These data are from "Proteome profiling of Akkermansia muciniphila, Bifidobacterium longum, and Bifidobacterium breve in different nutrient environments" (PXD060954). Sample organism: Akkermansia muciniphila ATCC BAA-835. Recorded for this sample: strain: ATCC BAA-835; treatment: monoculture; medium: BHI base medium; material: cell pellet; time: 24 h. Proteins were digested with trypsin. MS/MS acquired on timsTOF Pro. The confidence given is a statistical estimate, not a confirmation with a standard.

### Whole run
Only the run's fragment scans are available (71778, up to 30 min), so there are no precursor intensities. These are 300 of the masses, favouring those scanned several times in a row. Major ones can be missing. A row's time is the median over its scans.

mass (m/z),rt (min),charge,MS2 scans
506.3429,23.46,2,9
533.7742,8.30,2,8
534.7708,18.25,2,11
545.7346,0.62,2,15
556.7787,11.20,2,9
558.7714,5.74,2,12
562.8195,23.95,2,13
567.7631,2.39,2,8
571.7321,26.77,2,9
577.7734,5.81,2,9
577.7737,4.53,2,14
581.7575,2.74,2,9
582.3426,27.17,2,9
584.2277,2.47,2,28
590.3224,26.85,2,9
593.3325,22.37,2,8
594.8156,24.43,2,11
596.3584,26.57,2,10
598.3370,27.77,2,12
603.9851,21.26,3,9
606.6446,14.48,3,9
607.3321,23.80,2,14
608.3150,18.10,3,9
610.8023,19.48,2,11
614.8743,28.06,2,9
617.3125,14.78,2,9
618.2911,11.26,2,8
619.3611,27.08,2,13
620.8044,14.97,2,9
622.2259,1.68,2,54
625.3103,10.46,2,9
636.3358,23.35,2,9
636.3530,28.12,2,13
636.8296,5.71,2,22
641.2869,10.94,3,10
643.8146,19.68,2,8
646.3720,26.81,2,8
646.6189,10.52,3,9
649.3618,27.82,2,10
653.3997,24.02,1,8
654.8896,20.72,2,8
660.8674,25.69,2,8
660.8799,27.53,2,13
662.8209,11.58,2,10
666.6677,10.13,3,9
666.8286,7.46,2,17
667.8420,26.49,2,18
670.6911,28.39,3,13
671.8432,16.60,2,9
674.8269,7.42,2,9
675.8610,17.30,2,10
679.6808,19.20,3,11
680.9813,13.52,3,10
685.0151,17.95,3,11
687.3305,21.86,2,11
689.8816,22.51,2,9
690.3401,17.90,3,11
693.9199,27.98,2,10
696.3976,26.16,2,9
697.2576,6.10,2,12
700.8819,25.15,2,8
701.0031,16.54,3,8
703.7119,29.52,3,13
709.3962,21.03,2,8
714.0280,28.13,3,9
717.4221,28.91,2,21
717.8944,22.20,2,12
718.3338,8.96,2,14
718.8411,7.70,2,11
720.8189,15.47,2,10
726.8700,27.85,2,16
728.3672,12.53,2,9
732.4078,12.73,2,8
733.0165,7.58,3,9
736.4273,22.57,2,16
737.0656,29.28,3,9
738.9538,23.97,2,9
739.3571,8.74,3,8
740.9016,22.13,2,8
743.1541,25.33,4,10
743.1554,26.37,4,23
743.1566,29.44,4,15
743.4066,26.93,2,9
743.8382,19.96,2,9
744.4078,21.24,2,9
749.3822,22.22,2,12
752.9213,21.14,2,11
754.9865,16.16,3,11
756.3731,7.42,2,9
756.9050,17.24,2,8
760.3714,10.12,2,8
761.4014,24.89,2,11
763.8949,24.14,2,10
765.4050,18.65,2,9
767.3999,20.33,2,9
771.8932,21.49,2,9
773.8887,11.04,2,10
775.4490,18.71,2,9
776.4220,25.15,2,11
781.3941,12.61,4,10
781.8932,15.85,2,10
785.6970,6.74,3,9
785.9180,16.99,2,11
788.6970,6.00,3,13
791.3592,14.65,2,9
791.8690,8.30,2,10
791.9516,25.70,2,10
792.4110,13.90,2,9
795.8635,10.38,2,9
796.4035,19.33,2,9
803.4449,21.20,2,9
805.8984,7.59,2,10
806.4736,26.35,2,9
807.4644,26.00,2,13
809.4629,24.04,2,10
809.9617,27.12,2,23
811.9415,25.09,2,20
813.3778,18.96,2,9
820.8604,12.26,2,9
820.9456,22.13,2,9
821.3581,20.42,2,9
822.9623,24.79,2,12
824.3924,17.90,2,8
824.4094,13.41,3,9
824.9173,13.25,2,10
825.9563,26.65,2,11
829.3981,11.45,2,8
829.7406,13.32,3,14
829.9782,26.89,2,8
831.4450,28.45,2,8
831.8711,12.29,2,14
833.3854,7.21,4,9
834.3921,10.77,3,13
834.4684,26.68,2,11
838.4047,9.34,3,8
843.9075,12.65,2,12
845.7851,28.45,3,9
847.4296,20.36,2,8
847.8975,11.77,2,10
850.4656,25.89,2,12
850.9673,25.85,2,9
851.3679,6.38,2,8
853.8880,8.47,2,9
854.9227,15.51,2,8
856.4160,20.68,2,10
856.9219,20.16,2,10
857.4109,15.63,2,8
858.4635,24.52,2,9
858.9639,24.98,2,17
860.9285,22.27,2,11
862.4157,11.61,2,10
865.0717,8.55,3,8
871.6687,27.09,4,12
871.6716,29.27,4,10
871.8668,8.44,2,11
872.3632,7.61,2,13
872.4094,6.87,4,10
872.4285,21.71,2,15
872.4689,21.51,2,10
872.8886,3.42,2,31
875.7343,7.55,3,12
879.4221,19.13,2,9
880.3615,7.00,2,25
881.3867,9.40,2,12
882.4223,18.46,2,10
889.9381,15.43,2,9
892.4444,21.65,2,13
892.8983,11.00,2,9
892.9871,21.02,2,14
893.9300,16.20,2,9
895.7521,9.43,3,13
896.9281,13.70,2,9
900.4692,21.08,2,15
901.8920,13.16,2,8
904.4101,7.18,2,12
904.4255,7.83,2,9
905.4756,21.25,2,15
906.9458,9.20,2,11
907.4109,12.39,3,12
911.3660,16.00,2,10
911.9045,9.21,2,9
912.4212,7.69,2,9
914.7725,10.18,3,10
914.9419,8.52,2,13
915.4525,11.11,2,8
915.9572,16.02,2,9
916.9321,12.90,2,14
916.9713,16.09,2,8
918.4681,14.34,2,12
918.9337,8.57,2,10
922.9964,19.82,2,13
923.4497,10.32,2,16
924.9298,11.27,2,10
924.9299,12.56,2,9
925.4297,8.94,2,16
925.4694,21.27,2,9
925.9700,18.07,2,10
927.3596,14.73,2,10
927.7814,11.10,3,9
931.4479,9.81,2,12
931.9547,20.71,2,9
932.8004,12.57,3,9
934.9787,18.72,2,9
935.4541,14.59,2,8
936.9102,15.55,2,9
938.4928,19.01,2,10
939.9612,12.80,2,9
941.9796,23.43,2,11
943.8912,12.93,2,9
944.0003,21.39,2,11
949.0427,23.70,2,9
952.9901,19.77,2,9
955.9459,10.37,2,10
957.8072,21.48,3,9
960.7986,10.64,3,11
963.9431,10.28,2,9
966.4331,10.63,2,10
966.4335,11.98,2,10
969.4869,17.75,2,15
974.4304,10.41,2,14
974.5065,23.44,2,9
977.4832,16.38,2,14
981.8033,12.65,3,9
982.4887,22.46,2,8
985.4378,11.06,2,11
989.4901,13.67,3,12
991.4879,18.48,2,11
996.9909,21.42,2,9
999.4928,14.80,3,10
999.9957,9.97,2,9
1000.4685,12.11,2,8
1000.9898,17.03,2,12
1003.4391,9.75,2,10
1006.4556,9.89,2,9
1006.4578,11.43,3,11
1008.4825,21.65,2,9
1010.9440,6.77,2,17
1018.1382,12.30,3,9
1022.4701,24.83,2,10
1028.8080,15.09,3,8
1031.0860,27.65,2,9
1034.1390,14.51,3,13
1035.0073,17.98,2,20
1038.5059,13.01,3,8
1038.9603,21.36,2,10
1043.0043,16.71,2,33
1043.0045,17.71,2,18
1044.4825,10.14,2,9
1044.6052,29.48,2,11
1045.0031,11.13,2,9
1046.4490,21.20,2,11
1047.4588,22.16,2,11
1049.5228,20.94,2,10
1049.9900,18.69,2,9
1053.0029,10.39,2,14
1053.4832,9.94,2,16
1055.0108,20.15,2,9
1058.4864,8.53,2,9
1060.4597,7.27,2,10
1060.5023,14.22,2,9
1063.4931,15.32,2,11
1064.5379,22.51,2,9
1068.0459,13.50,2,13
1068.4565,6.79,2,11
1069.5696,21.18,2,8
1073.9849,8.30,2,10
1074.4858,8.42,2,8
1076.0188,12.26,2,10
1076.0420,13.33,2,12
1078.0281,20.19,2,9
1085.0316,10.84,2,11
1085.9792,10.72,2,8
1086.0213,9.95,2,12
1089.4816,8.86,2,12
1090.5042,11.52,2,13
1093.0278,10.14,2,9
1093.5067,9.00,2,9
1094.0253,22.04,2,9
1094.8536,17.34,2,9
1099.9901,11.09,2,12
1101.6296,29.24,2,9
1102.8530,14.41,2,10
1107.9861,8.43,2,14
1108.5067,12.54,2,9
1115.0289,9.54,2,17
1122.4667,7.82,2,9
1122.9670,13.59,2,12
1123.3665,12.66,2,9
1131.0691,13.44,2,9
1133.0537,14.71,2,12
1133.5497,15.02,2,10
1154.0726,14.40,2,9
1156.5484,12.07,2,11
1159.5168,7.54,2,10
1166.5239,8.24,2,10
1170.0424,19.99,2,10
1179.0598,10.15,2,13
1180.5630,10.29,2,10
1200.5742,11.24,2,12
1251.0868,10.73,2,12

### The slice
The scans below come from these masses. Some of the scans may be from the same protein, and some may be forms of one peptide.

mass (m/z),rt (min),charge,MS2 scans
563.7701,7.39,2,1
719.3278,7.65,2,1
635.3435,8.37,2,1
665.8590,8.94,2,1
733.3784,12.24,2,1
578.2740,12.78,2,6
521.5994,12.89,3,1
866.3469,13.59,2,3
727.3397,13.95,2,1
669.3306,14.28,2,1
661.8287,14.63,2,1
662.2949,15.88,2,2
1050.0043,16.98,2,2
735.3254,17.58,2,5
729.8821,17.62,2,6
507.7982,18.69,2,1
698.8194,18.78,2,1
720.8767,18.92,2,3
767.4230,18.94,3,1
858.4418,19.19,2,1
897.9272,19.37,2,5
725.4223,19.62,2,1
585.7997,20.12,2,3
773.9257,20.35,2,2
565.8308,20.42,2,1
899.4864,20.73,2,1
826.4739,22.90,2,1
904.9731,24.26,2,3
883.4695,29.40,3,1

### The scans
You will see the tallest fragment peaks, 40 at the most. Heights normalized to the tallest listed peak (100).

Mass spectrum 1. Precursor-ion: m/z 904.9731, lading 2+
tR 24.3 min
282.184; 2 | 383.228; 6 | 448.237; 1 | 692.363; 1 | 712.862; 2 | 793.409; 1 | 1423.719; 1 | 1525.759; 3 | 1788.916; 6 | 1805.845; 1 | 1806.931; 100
Annotation: nothing assigned
Interpretation: no peptide assigned
Seems to contain ions of: PIATPEQYITMLETAK, charge 2, m/z 903.47; its peaks: 282.184 = b3, 383.228 = b4, 448.237 = y4, 692.363 = y6, 793.409 = y7, 1423.719 = y12

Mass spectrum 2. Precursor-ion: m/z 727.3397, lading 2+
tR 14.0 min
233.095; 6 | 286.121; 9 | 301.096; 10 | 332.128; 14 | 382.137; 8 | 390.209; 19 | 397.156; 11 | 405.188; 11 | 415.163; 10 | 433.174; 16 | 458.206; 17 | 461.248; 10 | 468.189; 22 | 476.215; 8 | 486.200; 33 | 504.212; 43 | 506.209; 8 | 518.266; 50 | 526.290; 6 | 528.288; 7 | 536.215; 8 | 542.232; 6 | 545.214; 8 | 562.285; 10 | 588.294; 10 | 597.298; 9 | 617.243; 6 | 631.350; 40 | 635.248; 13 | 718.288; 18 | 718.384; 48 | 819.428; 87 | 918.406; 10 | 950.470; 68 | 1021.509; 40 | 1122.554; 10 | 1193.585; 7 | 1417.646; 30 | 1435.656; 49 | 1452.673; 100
Annotation: 233.095 = a2, 332.128 = b3, 390.209 = y3, 415.163 = b4-H2O, 433.174 = b4, 461.248 = y4, 476.215 = a5, 486.200 = b5-H2O, 504.212 = b5, 518.266 = y5, 588.294 = y12-H2O++, 597.298 = y12++, 617.243 = b6-H2O, 631.350 = y6, 635.248 = b6, 718.288 = b7-H2O, 718.384 = y7, 819.428 = y8, 918.406 = b9-H2O, 950.470 = y9, 1021.509 = y10, 1122.554 = y11, 1193.585 = y12
Interpretation: EMATAMTSLGASQR (secure, 99%)

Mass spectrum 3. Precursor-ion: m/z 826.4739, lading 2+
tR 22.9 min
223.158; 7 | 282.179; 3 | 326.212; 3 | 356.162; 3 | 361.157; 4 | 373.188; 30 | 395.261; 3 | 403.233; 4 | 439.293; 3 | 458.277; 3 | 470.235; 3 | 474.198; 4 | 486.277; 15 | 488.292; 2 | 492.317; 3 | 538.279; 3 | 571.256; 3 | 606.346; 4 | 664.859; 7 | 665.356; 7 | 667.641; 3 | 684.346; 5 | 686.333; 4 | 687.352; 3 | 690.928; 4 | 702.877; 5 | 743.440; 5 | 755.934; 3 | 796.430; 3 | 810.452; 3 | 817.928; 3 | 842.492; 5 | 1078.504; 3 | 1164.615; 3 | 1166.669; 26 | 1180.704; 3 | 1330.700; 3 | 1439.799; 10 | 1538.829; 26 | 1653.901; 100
Annotation: 373.188 = b3, 458.277 = a4, 486.277 = b4, 743.440 = y7, 810.452 = b7, 842.492 = y8, 1166.669 = y11, 1439.799 = y13
Interpretation: LVC(cam)IPNIVEPAVLSK (probable, 90%)

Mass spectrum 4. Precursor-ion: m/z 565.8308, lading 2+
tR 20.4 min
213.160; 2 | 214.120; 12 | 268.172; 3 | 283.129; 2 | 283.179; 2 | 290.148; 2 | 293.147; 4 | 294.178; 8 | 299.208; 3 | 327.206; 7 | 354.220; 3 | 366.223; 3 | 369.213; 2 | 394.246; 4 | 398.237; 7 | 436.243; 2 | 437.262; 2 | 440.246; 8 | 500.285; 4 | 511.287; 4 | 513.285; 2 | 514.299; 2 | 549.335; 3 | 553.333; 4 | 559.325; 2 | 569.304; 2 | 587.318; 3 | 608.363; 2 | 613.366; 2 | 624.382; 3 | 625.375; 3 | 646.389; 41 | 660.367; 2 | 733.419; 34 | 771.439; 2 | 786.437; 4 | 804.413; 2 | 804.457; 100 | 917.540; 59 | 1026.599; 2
Annotation: 213.160 = internal VI, 214.120 = b2, 290.148 = internal AAF, 294.178 = y2, 299.208 = a3, 369.213 = internal IASP, 398.237 = b4, 500.285 = internal PLAAF, 549.335 = y5, 646.389 = y6, 733.419 = y7, 786.437 = y8-H2O, 804.457 = y8, 917.540 = y9
Interpretation: NVIASPLAAFK (secure, 99%)

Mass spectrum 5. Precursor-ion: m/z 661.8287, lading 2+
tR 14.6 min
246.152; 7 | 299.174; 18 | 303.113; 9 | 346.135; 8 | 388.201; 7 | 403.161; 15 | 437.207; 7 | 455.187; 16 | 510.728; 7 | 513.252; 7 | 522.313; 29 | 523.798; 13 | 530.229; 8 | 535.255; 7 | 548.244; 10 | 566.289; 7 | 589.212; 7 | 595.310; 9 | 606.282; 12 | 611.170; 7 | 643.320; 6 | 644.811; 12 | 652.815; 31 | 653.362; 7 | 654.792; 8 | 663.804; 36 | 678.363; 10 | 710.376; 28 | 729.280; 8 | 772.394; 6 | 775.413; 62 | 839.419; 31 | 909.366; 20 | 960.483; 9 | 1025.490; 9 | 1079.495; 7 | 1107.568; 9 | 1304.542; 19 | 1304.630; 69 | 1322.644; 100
Annotation: 246.152 = y2, 346.135 = b3-NH3, 403.161 = b4-NH3, 530.229 = b5-H2O, 548.244 = b5, 652.815 = parent-H2O++, 678.363 = y6, 775.413 = y7, 960.483 = y9, 1107.568 = y10, 1322.644 = parent
Interpretation: QSFGQPTIMSAR (probable, 90%)

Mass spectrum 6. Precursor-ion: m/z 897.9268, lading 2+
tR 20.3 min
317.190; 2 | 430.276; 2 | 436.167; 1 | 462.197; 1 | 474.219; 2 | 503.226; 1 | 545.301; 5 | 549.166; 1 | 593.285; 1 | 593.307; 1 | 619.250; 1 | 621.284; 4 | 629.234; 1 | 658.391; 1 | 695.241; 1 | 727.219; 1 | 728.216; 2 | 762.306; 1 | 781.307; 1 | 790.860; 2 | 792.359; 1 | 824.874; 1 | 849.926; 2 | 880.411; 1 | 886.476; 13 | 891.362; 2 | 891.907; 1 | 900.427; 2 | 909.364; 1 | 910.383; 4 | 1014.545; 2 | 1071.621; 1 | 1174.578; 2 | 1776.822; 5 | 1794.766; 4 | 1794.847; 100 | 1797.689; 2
Annotation: 317.190 = y3, 430.276 = y4, 474.219 = b5, 545.301 = y5, 621.284 = b6, 658.391 = y6, 781.307 = b7, 790.860 = y14++, 886.476 = y8, 891.362 = b8-H2O, 909.364 = b8, 1014.545 = y9, 1174.578 = y10, 1794.847 = parent
Interpretation: LTGSDFC(cam)QPMLDIAAR (secure, 99%)

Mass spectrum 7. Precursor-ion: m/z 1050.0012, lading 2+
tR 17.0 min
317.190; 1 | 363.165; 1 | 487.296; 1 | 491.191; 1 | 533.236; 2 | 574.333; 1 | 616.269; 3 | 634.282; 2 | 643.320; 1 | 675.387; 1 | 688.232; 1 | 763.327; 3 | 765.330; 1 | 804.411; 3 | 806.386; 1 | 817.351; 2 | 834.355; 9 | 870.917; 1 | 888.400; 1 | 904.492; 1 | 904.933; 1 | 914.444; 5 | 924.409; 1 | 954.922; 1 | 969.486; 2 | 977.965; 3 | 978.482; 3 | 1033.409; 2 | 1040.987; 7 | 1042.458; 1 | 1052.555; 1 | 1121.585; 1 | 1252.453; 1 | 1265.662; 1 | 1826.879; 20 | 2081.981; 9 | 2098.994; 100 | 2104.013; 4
Annotation: 317.190 = y3, 363.165 = internal GSAF, 487.296 = y5, 533.236 = b5, 574.333 = y6, 616.269 = b6-H2O, 634.282 = b6, 675.387 = y7, 763.327 = b7, 804.411 = y8, 817.351 = b8-NH3, 834.355 = b8, 904.933 = y18-H2O++, 977.965 = y19++, 1040.987 = parent-H2O++, 1121.585 = y11, 1265.662 = y13, 1826.879 = y18, 2098.994 = parent
Interpretation: SGQPYTEAGSAFVETSAVAAR (secure, 99%)

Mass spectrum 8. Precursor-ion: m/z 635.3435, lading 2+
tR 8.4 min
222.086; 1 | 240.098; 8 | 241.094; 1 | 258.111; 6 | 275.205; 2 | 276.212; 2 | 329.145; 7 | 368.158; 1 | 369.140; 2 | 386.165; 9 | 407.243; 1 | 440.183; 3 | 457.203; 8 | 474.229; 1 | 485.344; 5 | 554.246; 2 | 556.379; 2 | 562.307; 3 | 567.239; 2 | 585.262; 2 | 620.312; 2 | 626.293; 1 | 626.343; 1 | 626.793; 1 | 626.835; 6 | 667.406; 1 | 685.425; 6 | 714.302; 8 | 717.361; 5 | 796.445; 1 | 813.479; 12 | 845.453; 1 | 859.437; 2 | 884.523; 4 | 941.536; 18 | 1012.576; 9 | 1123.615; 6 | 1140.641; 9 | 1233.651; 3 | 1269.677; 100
Annotation: 240.098 = b2-H2O, 258.111 = b2, 275.205 = y2, 368.158 = b3-H2O, 369.140 = b3-NH3, 386.165 = b3, 562.307 = y9-NH3++, 626.343 = parent-H2O++, 626.835 = parent-NH3++, 884.523 = y7, 1012.576 = y8, 1123.615 = y9-NH3, 1140.641 = y9, 1269.677 = parent
Interpretation: EQQPEVQRKK (outside chance, 30%) or EQPQEVQRKK (outside chance, 20%)

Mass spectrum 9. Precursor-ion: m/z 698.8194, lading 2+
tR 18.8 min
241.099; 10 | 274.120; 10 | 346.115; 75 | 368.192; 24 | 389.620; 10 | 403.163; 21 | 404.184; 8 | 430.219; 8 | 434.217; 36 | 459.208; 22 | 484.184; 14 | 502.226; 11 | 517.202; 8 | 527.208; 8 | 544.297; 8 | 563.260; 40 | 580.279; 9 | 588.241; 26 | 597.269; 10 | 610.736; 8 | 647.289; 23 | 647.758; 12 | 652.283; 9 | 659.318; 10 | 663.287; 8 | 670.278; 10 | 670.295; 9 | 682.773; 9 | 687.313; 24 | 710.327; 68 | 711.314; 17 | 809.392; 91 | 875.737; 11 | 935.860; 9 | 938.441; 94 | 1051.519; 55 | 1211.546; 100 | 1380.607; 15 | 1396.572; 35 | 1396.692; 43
Annotation: 274.120 = internal C(cam)L, 346.115 = b3, 403.163 = internal C(cam)LE, 434.217 = y3, 459.208 = b4, 563.260 = y4, 588.241 = b5, 597.269 = y9-H2O++, 659.318 = a6, 670.295 = b6-NH3, 687.313 = b6, 710.327 = y5, 809.392 = y6, 938.441 = y7, 1051.519 = y8, 1211.546 = y9
Interpretation: NAC(cam)LEVFEQMR (secure, 99%)

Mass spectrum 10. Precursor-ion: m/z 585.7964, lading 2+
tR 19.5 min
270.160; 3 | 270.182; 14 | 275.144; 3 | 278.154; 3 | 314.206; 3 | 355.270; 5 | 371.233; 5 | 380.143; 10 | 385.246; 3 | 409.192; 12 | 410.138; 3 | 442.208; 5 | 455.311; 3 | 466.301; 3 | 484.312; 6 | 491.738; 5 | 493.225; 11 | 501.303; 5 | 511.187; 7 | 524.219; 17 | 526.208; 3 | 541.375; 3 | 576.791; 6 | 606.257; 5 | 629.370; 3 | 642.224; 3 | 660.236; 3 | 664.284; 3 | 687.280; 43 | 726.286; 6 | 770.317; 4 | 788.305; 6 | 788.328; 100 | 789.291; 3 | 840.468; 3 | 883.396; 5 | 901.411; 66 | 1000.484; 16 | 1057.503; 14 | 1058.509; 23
Annotation: 270.182 = b3, 278.154 = y2, 314.206 = internal VLT, 380.143 = internal TYD, 409.192 = y3, 410.138 = internal YDM, 442.208 = y7-H2O++, 466.301 = b5-H2O, 484.312 = b5, 491.738 = y8-H2O++, 493.225 = internal LTYD, 511.187 = internal TYDM, 524.219 = y4, 576.791 = parent-H2O++, 629.370 = b6-H2O, 687.280 = y5, 770.317 = y6-H2O, 788.328 = y6, 883.396 = y7-H2O, 901.411 = y7, 1000.484 = y8, 1057.503 = y9
Interpretation: LGVLTYDMMK (secure, 99%)

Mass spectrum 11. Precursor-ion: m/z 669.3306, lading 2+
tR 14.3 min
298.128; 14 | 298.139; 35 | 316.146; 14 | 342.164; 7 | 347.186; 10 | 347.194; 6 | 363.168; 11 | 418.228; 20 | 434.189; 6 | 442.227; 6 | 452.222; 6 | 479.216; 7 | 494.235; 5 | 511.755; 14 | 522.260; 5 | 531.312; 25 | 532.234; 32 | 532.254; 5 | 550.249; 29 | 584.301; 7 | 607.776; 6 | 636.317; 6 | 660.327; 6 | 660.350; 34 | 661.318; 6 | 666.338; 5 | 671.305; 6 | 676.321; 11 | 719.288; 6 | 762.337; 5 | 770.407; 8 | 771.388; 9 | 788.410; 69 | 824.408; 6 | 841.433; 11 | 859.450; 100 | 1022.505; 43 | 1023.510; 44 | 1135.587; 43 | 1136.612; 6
Annotation: 298.139 = b3-H2O, 316.146 = b3, 347.194 = y3, 418.228 = y4, 442.227 = internal AQEL, 479.216 = b4, 511.755 = y9++, 531.312 = y5, 532.234 = b5-H2O, 550.249 = b5, 660.327 = parent-H2O++, 660.350 = y6, 770.407 = y7-H2O, 771.388 = y7-NH3, 788.410 = y7, 841.433 = y8-H2O, 859.450 = y8, 1022.505 = y9, 1023.510 = y9 isotope, 1135.587 = y10
Interpretation: DSIYAQELAAEK (secure, 99%)

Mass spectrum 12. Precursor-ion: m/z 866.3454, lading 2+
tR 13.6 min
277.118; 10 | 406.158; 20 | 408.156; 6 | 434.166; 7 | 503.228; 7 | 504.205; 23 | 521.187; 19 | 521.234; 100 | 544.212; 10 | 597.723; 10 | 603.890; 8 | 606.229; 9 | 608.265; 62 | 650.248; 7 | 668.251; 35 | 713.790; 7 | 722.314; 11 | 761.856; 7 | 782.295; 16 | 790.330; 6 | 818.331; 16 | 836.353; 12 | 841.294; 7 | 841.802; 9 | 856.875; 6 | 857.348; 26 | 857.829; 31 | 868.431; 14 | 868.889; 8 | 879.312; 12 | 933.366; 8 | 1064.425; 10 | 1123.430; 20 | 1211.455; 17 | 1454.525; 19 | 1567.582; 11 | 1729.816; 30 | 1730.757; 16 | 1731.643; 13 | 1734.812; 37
Annotation: 277.118 = b2, 406.158 = b3, 504.205 = y4-NH3, 521.187 = b4, 521.234 = y4, 608.265 = y5, 650.248 = b5-H2O, 668.251 = b5, 722.314 = y6, 782.295 = b6, 818.331 = y7-H2O, 836.353 = y7, 857.348 = parent-H2O++, 857.829 = parent-NH3++, 879.312 = b7-NH3, 933.366 = y8-NH3, 1064.425 = y9, 1211.455 = b10, 1454.525 = b12-NH3, 1567.582 = b13-H2O
Interpretation: FEEDFNNNNSPYNQ (secure, 99%)

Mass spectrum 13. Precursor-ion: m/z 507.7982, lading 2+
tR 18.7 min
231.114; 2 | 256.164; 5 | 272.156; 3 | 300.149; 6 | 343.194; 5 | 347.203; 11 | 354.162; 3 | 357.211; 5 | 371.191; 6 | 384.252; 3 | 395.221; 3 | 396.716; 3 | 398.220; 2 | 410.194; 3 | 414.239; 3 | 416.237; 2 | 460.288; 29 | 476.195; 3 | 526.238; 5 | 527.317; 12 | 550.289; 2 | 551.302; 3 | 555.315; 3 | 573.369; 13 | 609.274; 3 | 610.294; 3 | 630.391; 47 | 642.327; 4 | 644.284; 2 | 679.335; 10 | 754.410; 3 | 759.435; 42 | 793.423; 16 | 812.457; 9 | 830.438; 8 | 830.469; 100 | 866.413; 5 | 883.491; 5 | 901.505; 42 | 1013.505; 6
Annotation: nothing assigned
Interpretation: none found

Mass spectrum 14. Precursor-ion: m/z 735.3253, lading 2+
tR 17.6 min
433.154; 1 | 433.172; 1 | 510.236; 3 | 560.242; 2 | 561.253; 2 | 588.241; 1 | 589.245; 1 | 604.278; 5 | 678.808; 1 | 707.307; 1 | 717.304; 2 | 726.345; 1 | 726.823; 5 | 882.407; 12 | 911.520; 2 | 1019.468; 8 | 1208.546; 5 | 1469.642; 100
Annotation: 433.172 = b4-H2O, 510.236 = y8++, 560.242 = a5, 588.241 = b5, 604.278 = y10++, 717.304 = b6-H2O, 726.823 = parent-NH3++, 882.407 = y7, 1019.468 = y8, 1469.642 = parent
Interpretation: DFSTHFSLDNMR (probable, 90%)

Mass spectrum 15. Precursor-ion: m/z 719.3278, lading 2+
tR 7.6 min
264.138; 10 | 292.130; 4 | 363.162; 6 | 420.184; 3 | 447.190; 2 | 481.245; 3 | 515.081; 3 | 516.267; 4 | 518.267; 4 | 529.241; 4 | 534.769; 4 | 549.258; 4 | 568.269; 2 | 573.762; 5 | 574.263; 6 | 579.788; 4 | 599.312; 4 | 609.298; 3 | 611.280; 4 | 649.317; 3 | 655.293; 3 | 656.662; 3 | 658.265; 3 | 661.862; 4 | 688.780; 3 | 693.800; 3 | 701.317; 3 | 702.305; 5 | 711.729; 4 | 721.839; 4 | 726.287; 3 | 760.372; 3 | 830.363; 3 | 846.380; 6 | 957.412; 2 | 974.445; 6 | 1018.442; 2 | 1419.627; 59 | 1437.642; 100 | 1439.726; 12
Annotation: 264.138 = a2, 292.130 = b2, 363.162 = b3, 447.190 = b4-NH3, 516.267 = y4, 529.241 = y9-H2O++, 573.762 = y10++, 574.263 = b5-H2O, 655.293 = y11++, 702.305 = b6-H2O, 846.380 = y7, 957.412 = y8-NH3, 974.445 = y8, 1437.642 = parent
Interpretation: QYATQQSDFHGR (secure, 99%)

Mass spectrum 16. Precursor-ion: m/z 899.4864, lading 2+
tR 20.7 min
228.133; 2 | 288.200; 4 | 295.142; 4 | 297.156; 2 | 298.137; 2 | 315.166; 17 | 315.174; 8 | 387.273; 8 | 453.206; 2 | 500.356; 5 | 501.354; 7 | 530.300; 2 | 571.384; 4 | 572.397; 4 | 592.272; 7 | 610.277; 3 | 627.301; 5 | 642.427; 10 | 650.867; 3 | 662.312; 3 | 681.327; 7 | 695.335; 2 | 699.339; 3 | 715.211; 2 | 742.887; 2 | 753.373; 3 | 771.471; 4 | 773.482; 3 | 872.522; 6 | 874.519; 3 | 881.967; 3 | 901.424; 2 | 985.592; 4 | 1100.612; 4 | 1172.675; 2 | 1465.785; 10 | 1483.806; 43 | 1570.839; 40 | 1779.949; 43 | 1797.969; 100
Annotation: 228.133 = b2, 288.200 = y2, 297.156 = b3-H2O, 298.137 = b3-NH3, 315.166 = b3, 387.273 = y3, 500.356 = y4, 571.384 = y5, 610.277 = b6-NH3, 627.301 = b6, 642.427 = y6, 681.327 = b7-NH3, 771.471 = y7, 872.522 = y8, 985.592 = y9, 1100.612 = y10, 1465.785 = y14-H2O, 1483.806 = y14, 1570.839 = y15, 1797.969 = parent
Interpretation: QVSPSQADLTEAALVLR (secure, 99%)

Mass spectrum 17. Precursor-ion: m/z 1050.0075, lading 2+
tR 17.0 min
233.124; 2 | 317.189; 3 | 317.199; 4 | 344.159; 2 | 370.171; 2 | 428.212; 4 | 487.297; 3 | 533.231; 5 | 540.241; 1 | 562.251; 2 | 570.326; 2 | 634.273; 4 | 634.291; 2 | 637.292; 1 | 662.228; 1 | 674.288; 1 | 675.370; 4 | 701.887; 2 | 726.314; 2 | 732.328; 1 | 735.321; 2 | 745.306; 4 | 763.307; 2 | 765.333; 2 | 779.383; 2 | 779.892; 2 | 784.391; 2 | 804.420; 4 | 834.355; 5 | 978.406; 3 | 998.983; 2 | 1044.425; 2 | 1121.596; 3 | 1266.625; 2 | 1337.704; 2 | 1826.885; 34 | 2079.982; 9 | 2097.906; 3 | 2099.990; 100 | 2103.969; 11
Same precursor as scan 7 and at about the same time. Shared peaks include that scan's b5, b6, b8, y3, y5, y8, y11 and y18.
Annotation: 317.189 = y3, 370.171 = b4, 487.297 = y5, 533.231 = b5, 562.251 = internal PYTEA, 634.291 = b6, 675.370 = y7, 745.306 = b7-H2O, 804.420 = y8, 834.355 = b8, 978.406 = b10, 1121.596 = y11, 1826.885 = y18
Interpretation: SGQPYTEAGSAFVETSAVAAR (secure, 99%)

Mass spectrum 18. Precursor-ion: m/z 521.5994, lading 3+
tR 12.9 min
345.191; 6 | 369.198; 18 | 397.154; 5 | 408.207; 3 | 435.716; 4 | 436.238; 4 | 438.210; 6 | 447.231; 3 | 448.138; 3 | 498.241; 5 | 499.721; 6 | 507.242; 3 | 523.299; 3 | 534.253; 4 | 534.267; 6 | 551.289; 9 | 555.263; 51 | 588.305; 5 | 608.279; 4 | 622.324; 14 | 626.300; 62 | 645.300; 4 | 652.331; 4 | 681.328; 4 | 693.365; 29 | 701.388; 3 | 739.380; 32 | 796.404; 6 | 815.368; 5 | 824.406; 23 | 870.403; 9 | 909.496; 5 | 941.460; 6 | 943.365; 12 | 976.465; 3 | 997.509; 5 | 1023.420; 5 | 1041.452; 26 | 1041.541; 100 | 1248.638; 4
Annotation: 369.198 = y3, 435.716 = y8++, 438.210 = b4, 498.241 = y4, 523.299 = a5, 534.267 = b5-NH3, 551.289 = b5, 555.263 = y5, 622.324 = b6, 626.300 = y6, 693.365 = b7, 739.380 = y7, 824.406 = b8, 941.460 = y9
Interpretation: ATHQLAAMLAGEGHR (secure, 99%)

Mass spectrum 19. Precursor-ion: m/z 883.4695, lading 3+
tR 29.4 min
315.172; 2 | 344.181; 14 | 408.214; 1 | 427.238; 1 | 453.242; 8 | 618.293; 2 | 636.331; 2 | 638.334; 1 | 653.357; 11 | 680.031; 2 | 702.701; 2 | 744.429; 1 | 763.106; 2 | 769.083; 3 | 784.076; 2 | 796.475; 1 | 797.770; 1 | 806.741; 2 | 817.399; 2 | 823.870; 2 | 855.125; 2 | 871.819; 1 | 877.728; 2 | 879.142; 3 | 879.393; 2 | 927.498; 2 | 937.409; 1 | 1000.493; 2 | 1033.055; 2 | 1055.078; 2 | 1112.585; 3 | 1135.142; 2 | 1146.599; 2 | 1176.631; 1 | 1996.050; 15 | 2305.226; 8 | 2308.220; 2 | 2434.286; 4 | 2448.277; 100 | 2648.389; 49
Annotation: nothing assigned
Interpretation: not identified

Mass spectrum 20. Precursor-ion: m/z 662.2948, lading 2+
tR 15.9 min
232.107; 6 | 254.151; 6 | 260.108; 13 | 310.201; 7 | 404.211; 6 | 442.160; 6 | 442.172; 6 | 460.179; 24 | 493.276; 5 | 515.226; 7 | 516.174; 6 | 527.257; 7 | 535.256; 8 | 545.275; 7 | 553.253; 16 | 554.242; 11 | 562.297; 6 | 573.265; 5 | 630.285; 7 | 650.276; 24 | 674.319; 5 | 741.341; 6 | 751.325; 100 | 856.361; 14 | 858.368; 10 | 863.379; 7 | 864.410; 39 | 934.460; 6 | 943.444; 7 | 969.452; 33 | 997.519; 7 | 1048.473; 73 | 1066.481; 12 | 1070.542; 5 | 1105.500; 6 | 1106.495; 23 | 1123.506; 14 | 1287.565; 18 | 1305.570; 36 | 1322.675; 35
Annotation: nothing assigned
Interpretation: none found

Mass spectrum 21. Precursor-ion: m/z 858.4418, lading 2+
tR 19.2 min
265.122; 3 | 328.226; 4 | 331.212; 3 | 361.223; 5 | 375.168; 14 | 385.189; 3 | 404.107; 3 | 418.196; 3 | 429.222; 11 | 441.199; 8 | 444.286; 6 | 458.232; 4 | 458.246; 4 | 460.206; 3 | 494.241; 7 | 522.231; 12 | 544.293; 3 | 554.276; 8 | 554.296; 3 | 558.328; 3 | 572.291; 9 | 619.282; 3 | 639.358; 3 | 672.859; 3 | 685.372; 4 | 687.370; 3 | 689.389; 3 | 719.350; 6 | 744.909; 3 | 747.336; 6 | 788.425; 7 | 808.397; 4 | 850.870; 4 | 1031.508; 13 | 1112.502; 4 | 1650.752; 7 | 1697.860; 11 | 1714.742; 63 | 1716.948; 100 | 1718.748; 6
Annotation: 331.212 = y3, 441.199 = b4-H2O, 444.286 = y4, 544.293 = a5, 554.276 = b5-H2O, 558.328 = y6, 572.291 = b5, 672.859 = y13++, 685.372 = b6, 687.370 = y7, 788.425 = y8, 1031.508 = y10
Interpretation: EIESIIDQTEGGIVGR (secure, 99%)

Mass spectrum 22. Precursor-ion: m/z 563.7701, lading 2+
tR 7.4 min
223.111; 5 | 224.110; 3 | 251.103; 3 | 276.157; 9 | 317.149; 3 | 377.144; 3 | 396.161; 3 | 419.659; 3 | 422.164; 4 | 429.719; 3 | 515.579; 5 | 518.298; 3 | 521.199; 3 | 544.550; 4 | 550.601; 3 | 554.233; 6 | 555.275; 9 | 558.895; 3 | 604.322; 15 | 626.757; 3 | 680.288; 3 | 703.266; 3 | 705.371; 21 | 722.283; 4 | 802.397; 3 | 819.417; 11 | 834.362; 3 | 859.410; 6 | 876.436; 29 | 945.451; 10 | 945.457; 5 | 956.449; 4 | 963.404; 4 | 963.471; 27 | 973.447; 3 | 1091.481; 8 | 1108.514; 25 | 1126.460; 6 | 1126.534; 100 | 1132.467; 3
Annotation: 223.111 = a2, 251.103 = b2, 276.157 = y2, 422.164 = b4, 429.719 = y8-H2O++, 604.322 = y5, 705.371 = y6, 802.397 = y7-NH3, 819.417 = y7, 834.362 = b8-NH3, 859.410 = y8-NH3, 876.436 = y8, 945.457 = y9-H2O, 963.404 = b9-NH3, 963.471 = y9, 1126.534 = parent
Interpretation: YSGNTSQIEK (secure, 99%)

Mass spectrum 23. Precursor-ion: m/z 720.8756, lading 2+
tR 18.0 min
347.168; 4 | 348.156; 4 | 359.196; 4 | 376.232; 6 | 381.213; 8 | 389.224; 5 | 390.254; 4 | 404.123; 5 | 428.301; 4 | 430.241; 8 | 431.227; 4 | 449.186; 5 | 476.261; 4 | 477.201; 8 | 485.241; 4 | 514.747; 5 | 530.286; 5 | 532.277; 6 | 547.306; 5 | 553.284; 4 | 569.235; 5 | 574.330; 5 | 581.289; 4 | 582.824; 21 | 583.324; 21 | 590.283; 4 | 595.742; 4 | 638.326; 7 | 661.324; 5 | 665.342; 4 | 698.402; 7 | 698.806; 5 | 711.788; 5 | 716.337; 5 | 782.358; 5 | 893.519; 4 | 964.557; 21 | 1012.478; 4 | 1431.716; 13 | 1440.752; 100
Annotation: 348.156 = b3, 430.241 = y4, 477.201 = b4, 547.306 = y11++, 582.824 = y12++, 583.324 = y12++ isotope, 893.519 = y9, 964.557 = y10, 1440.752 = parent
Interpretation: FEAEAT(-h2o)LGPLASPR (outside chance, 35%)

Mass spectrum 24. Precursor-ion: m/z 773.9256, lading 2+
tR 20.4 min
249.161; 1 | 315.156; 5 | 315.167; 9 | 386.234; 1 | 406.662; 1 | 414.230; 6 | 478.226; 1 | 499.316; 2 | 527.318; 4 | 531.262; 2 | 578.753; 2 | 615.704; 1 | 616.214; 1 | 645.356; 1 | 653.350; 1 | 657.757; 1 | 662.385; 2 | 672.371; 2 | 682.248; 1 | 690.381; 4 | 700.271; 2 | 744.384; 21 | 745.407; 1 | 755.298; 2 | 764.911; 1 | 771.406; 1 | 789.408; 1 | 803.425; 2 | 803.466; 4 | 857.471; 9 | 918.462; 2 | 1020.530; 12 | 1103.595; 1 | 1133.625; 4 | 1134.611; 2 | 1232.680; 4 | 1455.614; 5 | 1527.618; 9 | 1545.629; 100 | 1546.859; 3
Annotation: 315.167 = b3, 386.234 = y4-H2O, 414.230 = b4, 527.318 = b5, 662.385 = a6, 672.371 = b6-H2O, 690.381 = b6, 744.384 = y7, 764.911 = parent-H2O++, 803.466 = b7, 857.471 = y8, 1020.530 = y9, 1133.625 = y10, 1232.680 = y11
Interpretation: SNIVIYLPNESLGK (probable, 90%)

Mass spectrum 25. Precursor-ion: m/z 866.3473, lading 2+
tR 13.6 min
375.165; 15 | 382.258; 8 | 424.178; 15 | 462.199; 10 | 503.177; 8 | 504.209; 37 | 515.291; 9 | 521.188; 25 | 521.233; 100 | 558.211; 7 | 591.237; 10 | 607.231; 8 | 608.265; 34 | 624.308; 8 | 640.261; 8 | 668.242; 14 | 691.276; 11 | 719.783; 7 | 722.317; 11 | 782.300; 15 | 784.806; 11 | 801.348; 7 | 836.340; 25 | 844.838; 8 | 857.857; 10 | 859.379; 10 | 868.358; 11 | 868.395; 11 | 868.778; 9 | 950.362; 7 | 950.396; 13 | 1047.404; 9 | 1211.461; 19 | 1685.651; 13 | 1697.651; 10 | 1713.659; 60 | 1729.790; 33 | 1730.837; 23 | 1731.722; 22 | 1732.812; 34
The same precursor as scan 12 and at about the same time. The peaks in common include that scan's b4, b6, b10, y4, y5, y6 and y7.
Annotation: 375.165 = internal PYN, 424.178 = y3, 462.199 = internal NSPY, 503.177 = b4-H2O, 504.209 = y4-NH3, 521.188 = b4, 521.233 = y4, 591.237 = y5-NH3, 608.265 = y5, 722.317 = y6, 782.300 = b6, 836.340 = y7, 950.396 = y8, 1047.404 = y9-NH3, 1211.461 = b10
Interpretation: FEEDFNNNNSPYNQ (secure, 99%)

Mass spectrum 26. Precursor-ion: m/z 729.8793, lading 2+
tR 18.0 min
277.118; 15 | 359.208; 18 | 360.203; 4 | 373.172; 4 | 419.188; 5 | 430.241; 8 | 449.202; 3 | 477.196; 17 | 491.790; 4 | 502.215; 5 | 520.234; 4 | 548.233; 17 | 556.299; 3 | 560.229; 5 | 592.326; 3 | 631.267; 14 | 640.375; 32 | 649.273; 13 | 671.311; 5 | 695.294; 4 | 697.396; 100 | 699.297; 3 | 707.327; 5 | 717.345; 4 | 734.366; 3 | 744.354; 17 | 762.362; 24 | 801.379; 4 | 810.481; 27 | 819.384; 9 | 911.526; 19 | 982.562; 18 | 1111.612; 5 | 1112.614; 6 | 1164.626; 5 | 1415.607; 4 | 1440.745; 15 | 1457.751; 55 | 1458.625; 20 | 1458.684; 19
Annotation: 277.118 = b2, 359.208 = y3, 373.172 = internal AEAT, 430.241 = y4, 449.202 = a4, 477.196 = b4, 491.790 = y10++, 520.234 = a5, 548.233 = b5, 556.299 = y11++, 631.267 = b6-H2O, 640.375 = y6, 649.273 = b6, 697.396 = y7, 734.366 = a7, 744.354 = b7-H2O, 762.362 = b7, 801.379 = b8-H2O, 810.481 = y8, 819.384 = b8, 911.526 = y9, 982.562 = y10, 1111.612 = y11, 1112.614 = y11 isotope, 1164.626 = y12-H2O
Interpretation: FEAEATLGPLASPR (secure, 99%)

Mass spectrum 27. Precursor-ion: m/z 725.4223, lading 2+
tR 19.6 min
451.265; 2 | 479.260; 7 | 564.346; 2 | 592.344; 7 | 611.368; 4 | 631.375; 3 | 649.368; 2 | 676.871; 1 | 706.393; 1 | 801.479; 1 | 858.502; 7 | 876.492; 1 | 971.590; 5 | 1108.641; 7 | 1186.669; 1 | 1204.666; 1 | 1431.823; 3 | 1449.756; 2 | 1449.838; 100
Annotation: 451.265 = a4, 479.260 = b4, 564.346 = a5, 592.344 = b5, 611.368 = y13++, 631.375 = y7, 649.368 = b6, 706.393 = b7, 801.479 = y9, 858.502 = y10, 876.492 = b9, 971.590 = y11, 1108.641 = y12, 1204.666 = b13, 1449.838 = parent
Interpretation: DILHLGGIGAGTVVK (secure, 99%)

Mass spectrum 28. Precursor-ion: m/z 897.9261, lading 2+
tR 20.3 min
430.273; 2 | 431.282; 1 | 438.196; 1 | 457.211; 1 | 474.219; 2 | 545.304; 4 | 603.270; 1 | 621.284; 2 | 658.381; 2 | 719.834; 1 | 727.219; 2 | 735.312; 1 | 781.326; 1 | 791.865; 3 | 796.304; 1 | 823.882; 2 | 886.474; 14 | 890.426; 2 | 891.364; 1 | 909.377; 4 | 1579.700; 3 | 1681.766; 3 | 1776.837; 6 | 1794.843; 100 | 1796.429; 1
The same precursor as scan 6 and at about the same time. Shared peaks include scan 6's b5, b6, b7, b8, y4, y5, y6 and y8.
Annotation: 430.273 = y4, 457.211 = internal PMLD, 474.219 = b5, 545.304 = y5, 603.270 = b6-H2O, 621.284 = b6, 658.381 = y6, 781.326 = b7, 886.474 = y8, 891.364 = b8-H2O, 909.377 = b8, 1681.766 = y15, 1794.843 = parent
Interpretation: LTGSDFC(cam)QPMLDIAAR (secure, 99%)

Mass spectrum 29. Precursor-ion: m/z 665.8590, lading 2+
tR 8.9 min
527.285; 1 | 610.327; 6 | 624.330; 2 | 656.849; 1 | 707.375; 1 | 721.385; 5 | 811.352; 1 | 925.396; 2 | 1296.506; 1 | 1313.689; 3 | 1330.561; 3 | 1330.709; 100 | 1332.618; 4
Annotation: 527.285 = y5, 610.327 = b5, 624.330 = y6, 656.849 = parent-H2O++, 707.375 = b6, 721.385 = y7, 1330.709 = parent
Interpretation: ERVPQPPPGPEK (probable, 90%)

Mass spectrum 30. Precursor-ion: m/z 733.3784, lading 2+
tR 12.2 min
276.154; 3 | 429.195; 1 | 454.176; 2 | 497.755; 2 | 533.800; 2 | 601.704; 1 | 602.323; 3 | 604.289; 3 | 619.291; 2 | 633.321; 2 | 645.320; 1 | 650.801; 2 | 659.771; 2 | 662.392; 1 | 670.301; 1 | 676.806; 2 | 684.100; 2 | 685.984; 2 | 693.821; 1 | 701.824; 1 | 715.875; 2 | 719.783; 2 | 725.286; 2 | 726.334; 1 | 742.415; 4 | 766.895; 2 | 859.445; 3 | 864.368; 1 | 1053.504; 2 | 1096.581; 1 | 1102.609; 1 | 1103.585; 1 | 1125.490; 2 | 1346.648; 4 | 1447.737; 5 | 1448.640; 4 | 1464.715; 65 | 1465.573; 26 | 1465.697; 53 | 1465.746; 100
Annotation: 276.154 = y2, 859.445 = y8, 1465.746 = parent
Interpretation: KDSIYAQELAAEK (uncertain, 60%)

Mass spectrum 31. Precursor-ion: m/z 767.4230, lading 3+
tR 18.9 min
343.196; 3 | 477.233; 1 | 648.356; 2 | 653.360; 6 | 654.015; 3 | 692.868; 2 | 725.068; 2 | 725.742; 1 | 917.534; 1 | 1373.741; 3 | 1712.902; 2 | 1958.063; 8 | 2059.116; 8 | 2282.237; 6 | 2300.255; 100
Annotation: 343.196 = b4, 917.534 = y9, 1712.902 = b16, 1958.063 = y18, 2059.116 = y19, 2300.255 = parent
Interpretation: GALTPEHIILNHSTIDLATVGK (uncertain, 60%)

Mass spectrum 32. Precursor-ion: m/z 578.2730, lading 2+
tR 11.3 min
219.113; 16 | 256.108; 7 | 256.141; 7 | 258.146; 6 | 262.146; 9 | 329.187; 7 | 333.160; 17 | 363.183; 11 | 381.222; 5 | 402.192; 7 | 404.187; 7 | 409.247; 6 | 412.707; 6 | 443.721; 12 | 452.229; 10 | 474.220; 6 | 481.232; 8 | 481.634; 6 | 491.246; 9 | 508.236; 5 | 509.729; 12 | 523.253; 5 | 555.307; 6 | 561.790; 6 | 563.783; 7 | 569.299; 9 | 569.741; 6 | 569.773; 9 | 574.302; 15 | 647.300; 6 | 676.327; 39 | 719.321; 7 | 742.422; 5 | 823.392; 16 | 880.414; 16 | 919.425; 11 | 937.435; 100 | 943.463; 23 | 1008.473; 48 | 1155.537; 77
Annotation: 219.113 = b2, 333.160 = b4, 363.183 = y3, 474.220 = y4-NH3, 491.246 = y4, 647.300 = b7-H2O, 676.327 = y6, 823.392 = y7, 880.414 = y8, 919.425 = y9-H2O, 937.435 = y9, 1008.473 = y10, 1155.537 = parent
Interpretation: FAGGFGQQTDK (secure, 99%)

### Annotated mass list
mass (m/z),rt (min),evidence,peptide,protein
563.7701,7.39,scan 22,YSGNTSQIEK,Uncharacterized protein (B2UMR8)
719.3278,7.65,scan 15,QYATQQSDFHGR,Uncharacterized protein (B2UMR8)
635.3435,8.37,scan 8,EQQPEVQRKK (only a guess),-
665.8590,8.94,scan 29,ERVPQPPPGPEK,Lipoprotein (A0AAP8TAI8)
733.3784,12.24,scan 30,KDSIYAQELAAEK (uncertain),"6-phosphogluconate dehydrogenase NAD-binding (B2UNP1), if the peptide is right"
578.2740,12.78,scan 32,FAGGFGQQTDK,Uncharacterized protein (B2UMR8)
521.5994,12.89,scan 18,ATHQLAAMLAGEGHR,Glycosyl transferase group 1 (B2UPC1)
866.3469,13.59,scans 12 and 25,FEEDFNNNNSPYNQ,tatC
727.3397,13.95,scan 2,EMATAMTSLGASQR,tatC
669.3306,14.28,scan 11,DSIYAQELAAEK,6-phosphogluconate dehydrogenase NAD-binding (B2UNP1)
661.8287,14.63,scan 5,QSFGQPTIMSAR,Uncharacterized protein (B2UMR8)
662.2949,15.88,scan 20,unassigned,-
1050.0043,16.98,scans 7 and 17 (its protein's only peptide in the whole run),SGQPYTEAGSAFVETSAVAAR,Uncharacterized protein (B2UKW5) (rests on one peptide)
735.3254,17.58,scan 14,DFSTHFSLDNMR,6-phosphogluconate dehydrogenase NAD-binding (B2UNP1)
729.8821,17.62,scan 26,FEAEATLGPLASPR,Lipoprotein (A0AAP8TAI8)
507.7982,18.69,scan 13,unassigned,-
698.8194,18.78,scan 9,NAC(cam)LEVFEQMR,6-phosphogluconate dehydrogenase NAD-binding (B2UNP1)
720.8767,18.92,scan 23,FEAEAT(-h2o)LGPLASPR (only a guess),"Lipoprotein (A0AAP8TAI8), if the peptide is right"
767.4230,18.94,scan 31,GALTPEHIILNHSTIDLATVGK (uncertain),"6-phosphogluconate dehydrogenase NAD-binding (B2UNP1), if the peptide is right"
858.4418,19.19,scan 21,EIESIIDQTEGGIVGR,Glycosyl transferase group 1 (B2UPC1)
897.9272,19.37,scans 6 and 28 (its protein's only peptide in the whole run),LTGSDFC(cam)QPMLDIAAR,menG (rests on one peptide)
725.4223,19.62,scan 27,DILHLGGIGAGTVVK,6-phosphogluconate dehydrogenase NAD-binding (B2UNP1)
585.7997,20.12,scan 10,LGVLTYDMMK,tatC
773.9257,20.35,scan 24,SNIVIYLPNESLGK,Glycosyl transferase group 1 (B2UPC1)
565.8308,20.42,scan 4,NVIASPLAAFK,6-phosphogluconate dehydrogenase NAD-binding (B2UNP1)
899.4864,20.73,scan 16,QVSPSQADLTEAALVLR,tatC
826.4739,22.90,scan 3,LVC(cam)IPNIVEPAVLSK,Glycosyl transferase group 1 (B2UPC1)
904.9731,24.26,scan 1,unassigned,-
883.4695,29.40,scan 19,unassigned,-

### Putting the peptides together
- Scans 2, 10, 12, 16 and 25: 4 peptides of Sec-independent protein translocase protein TatC (tatC, B2UN92). These scans cover residues 57-70, 76-92, 264-273 and 335-348 of its 348 residues.
- Scans 3, 18, 21 and 24: 4 peptides of Glycosyl transferase group 1 (Amuc_2083, B2UPC1). These scans cover residues 2-15, 22-36, 81-96 and 202-216 of its 392 residues.
- Scans 4, 9, 11, 14 and 27: 5 peptides of 6-phosphogluconate dehydrogenase NAD-binding (Amuc_1944, B2UNP1). These scans cover residues 74-84, 159-173, 211-221, 229-240 and 242-253 of its 288 residues. Scans 30 and 31 may belong here too.
- Scans 5, 15, 22 and 32: 4 peptides of Uncharacterized protein (Amuc_0282, B2UMR8). These scans cover residues 8-18, 37-46, 105-116 and 138-149 of its 167 residues.
- Scans 26 and 29: 2 peptides of Lipoprotein (CXU09_03270, A0AAP8TAI8). These scans cover residues 40-51 and 62-75 of its 76 residues. Scan 23 may belong here too.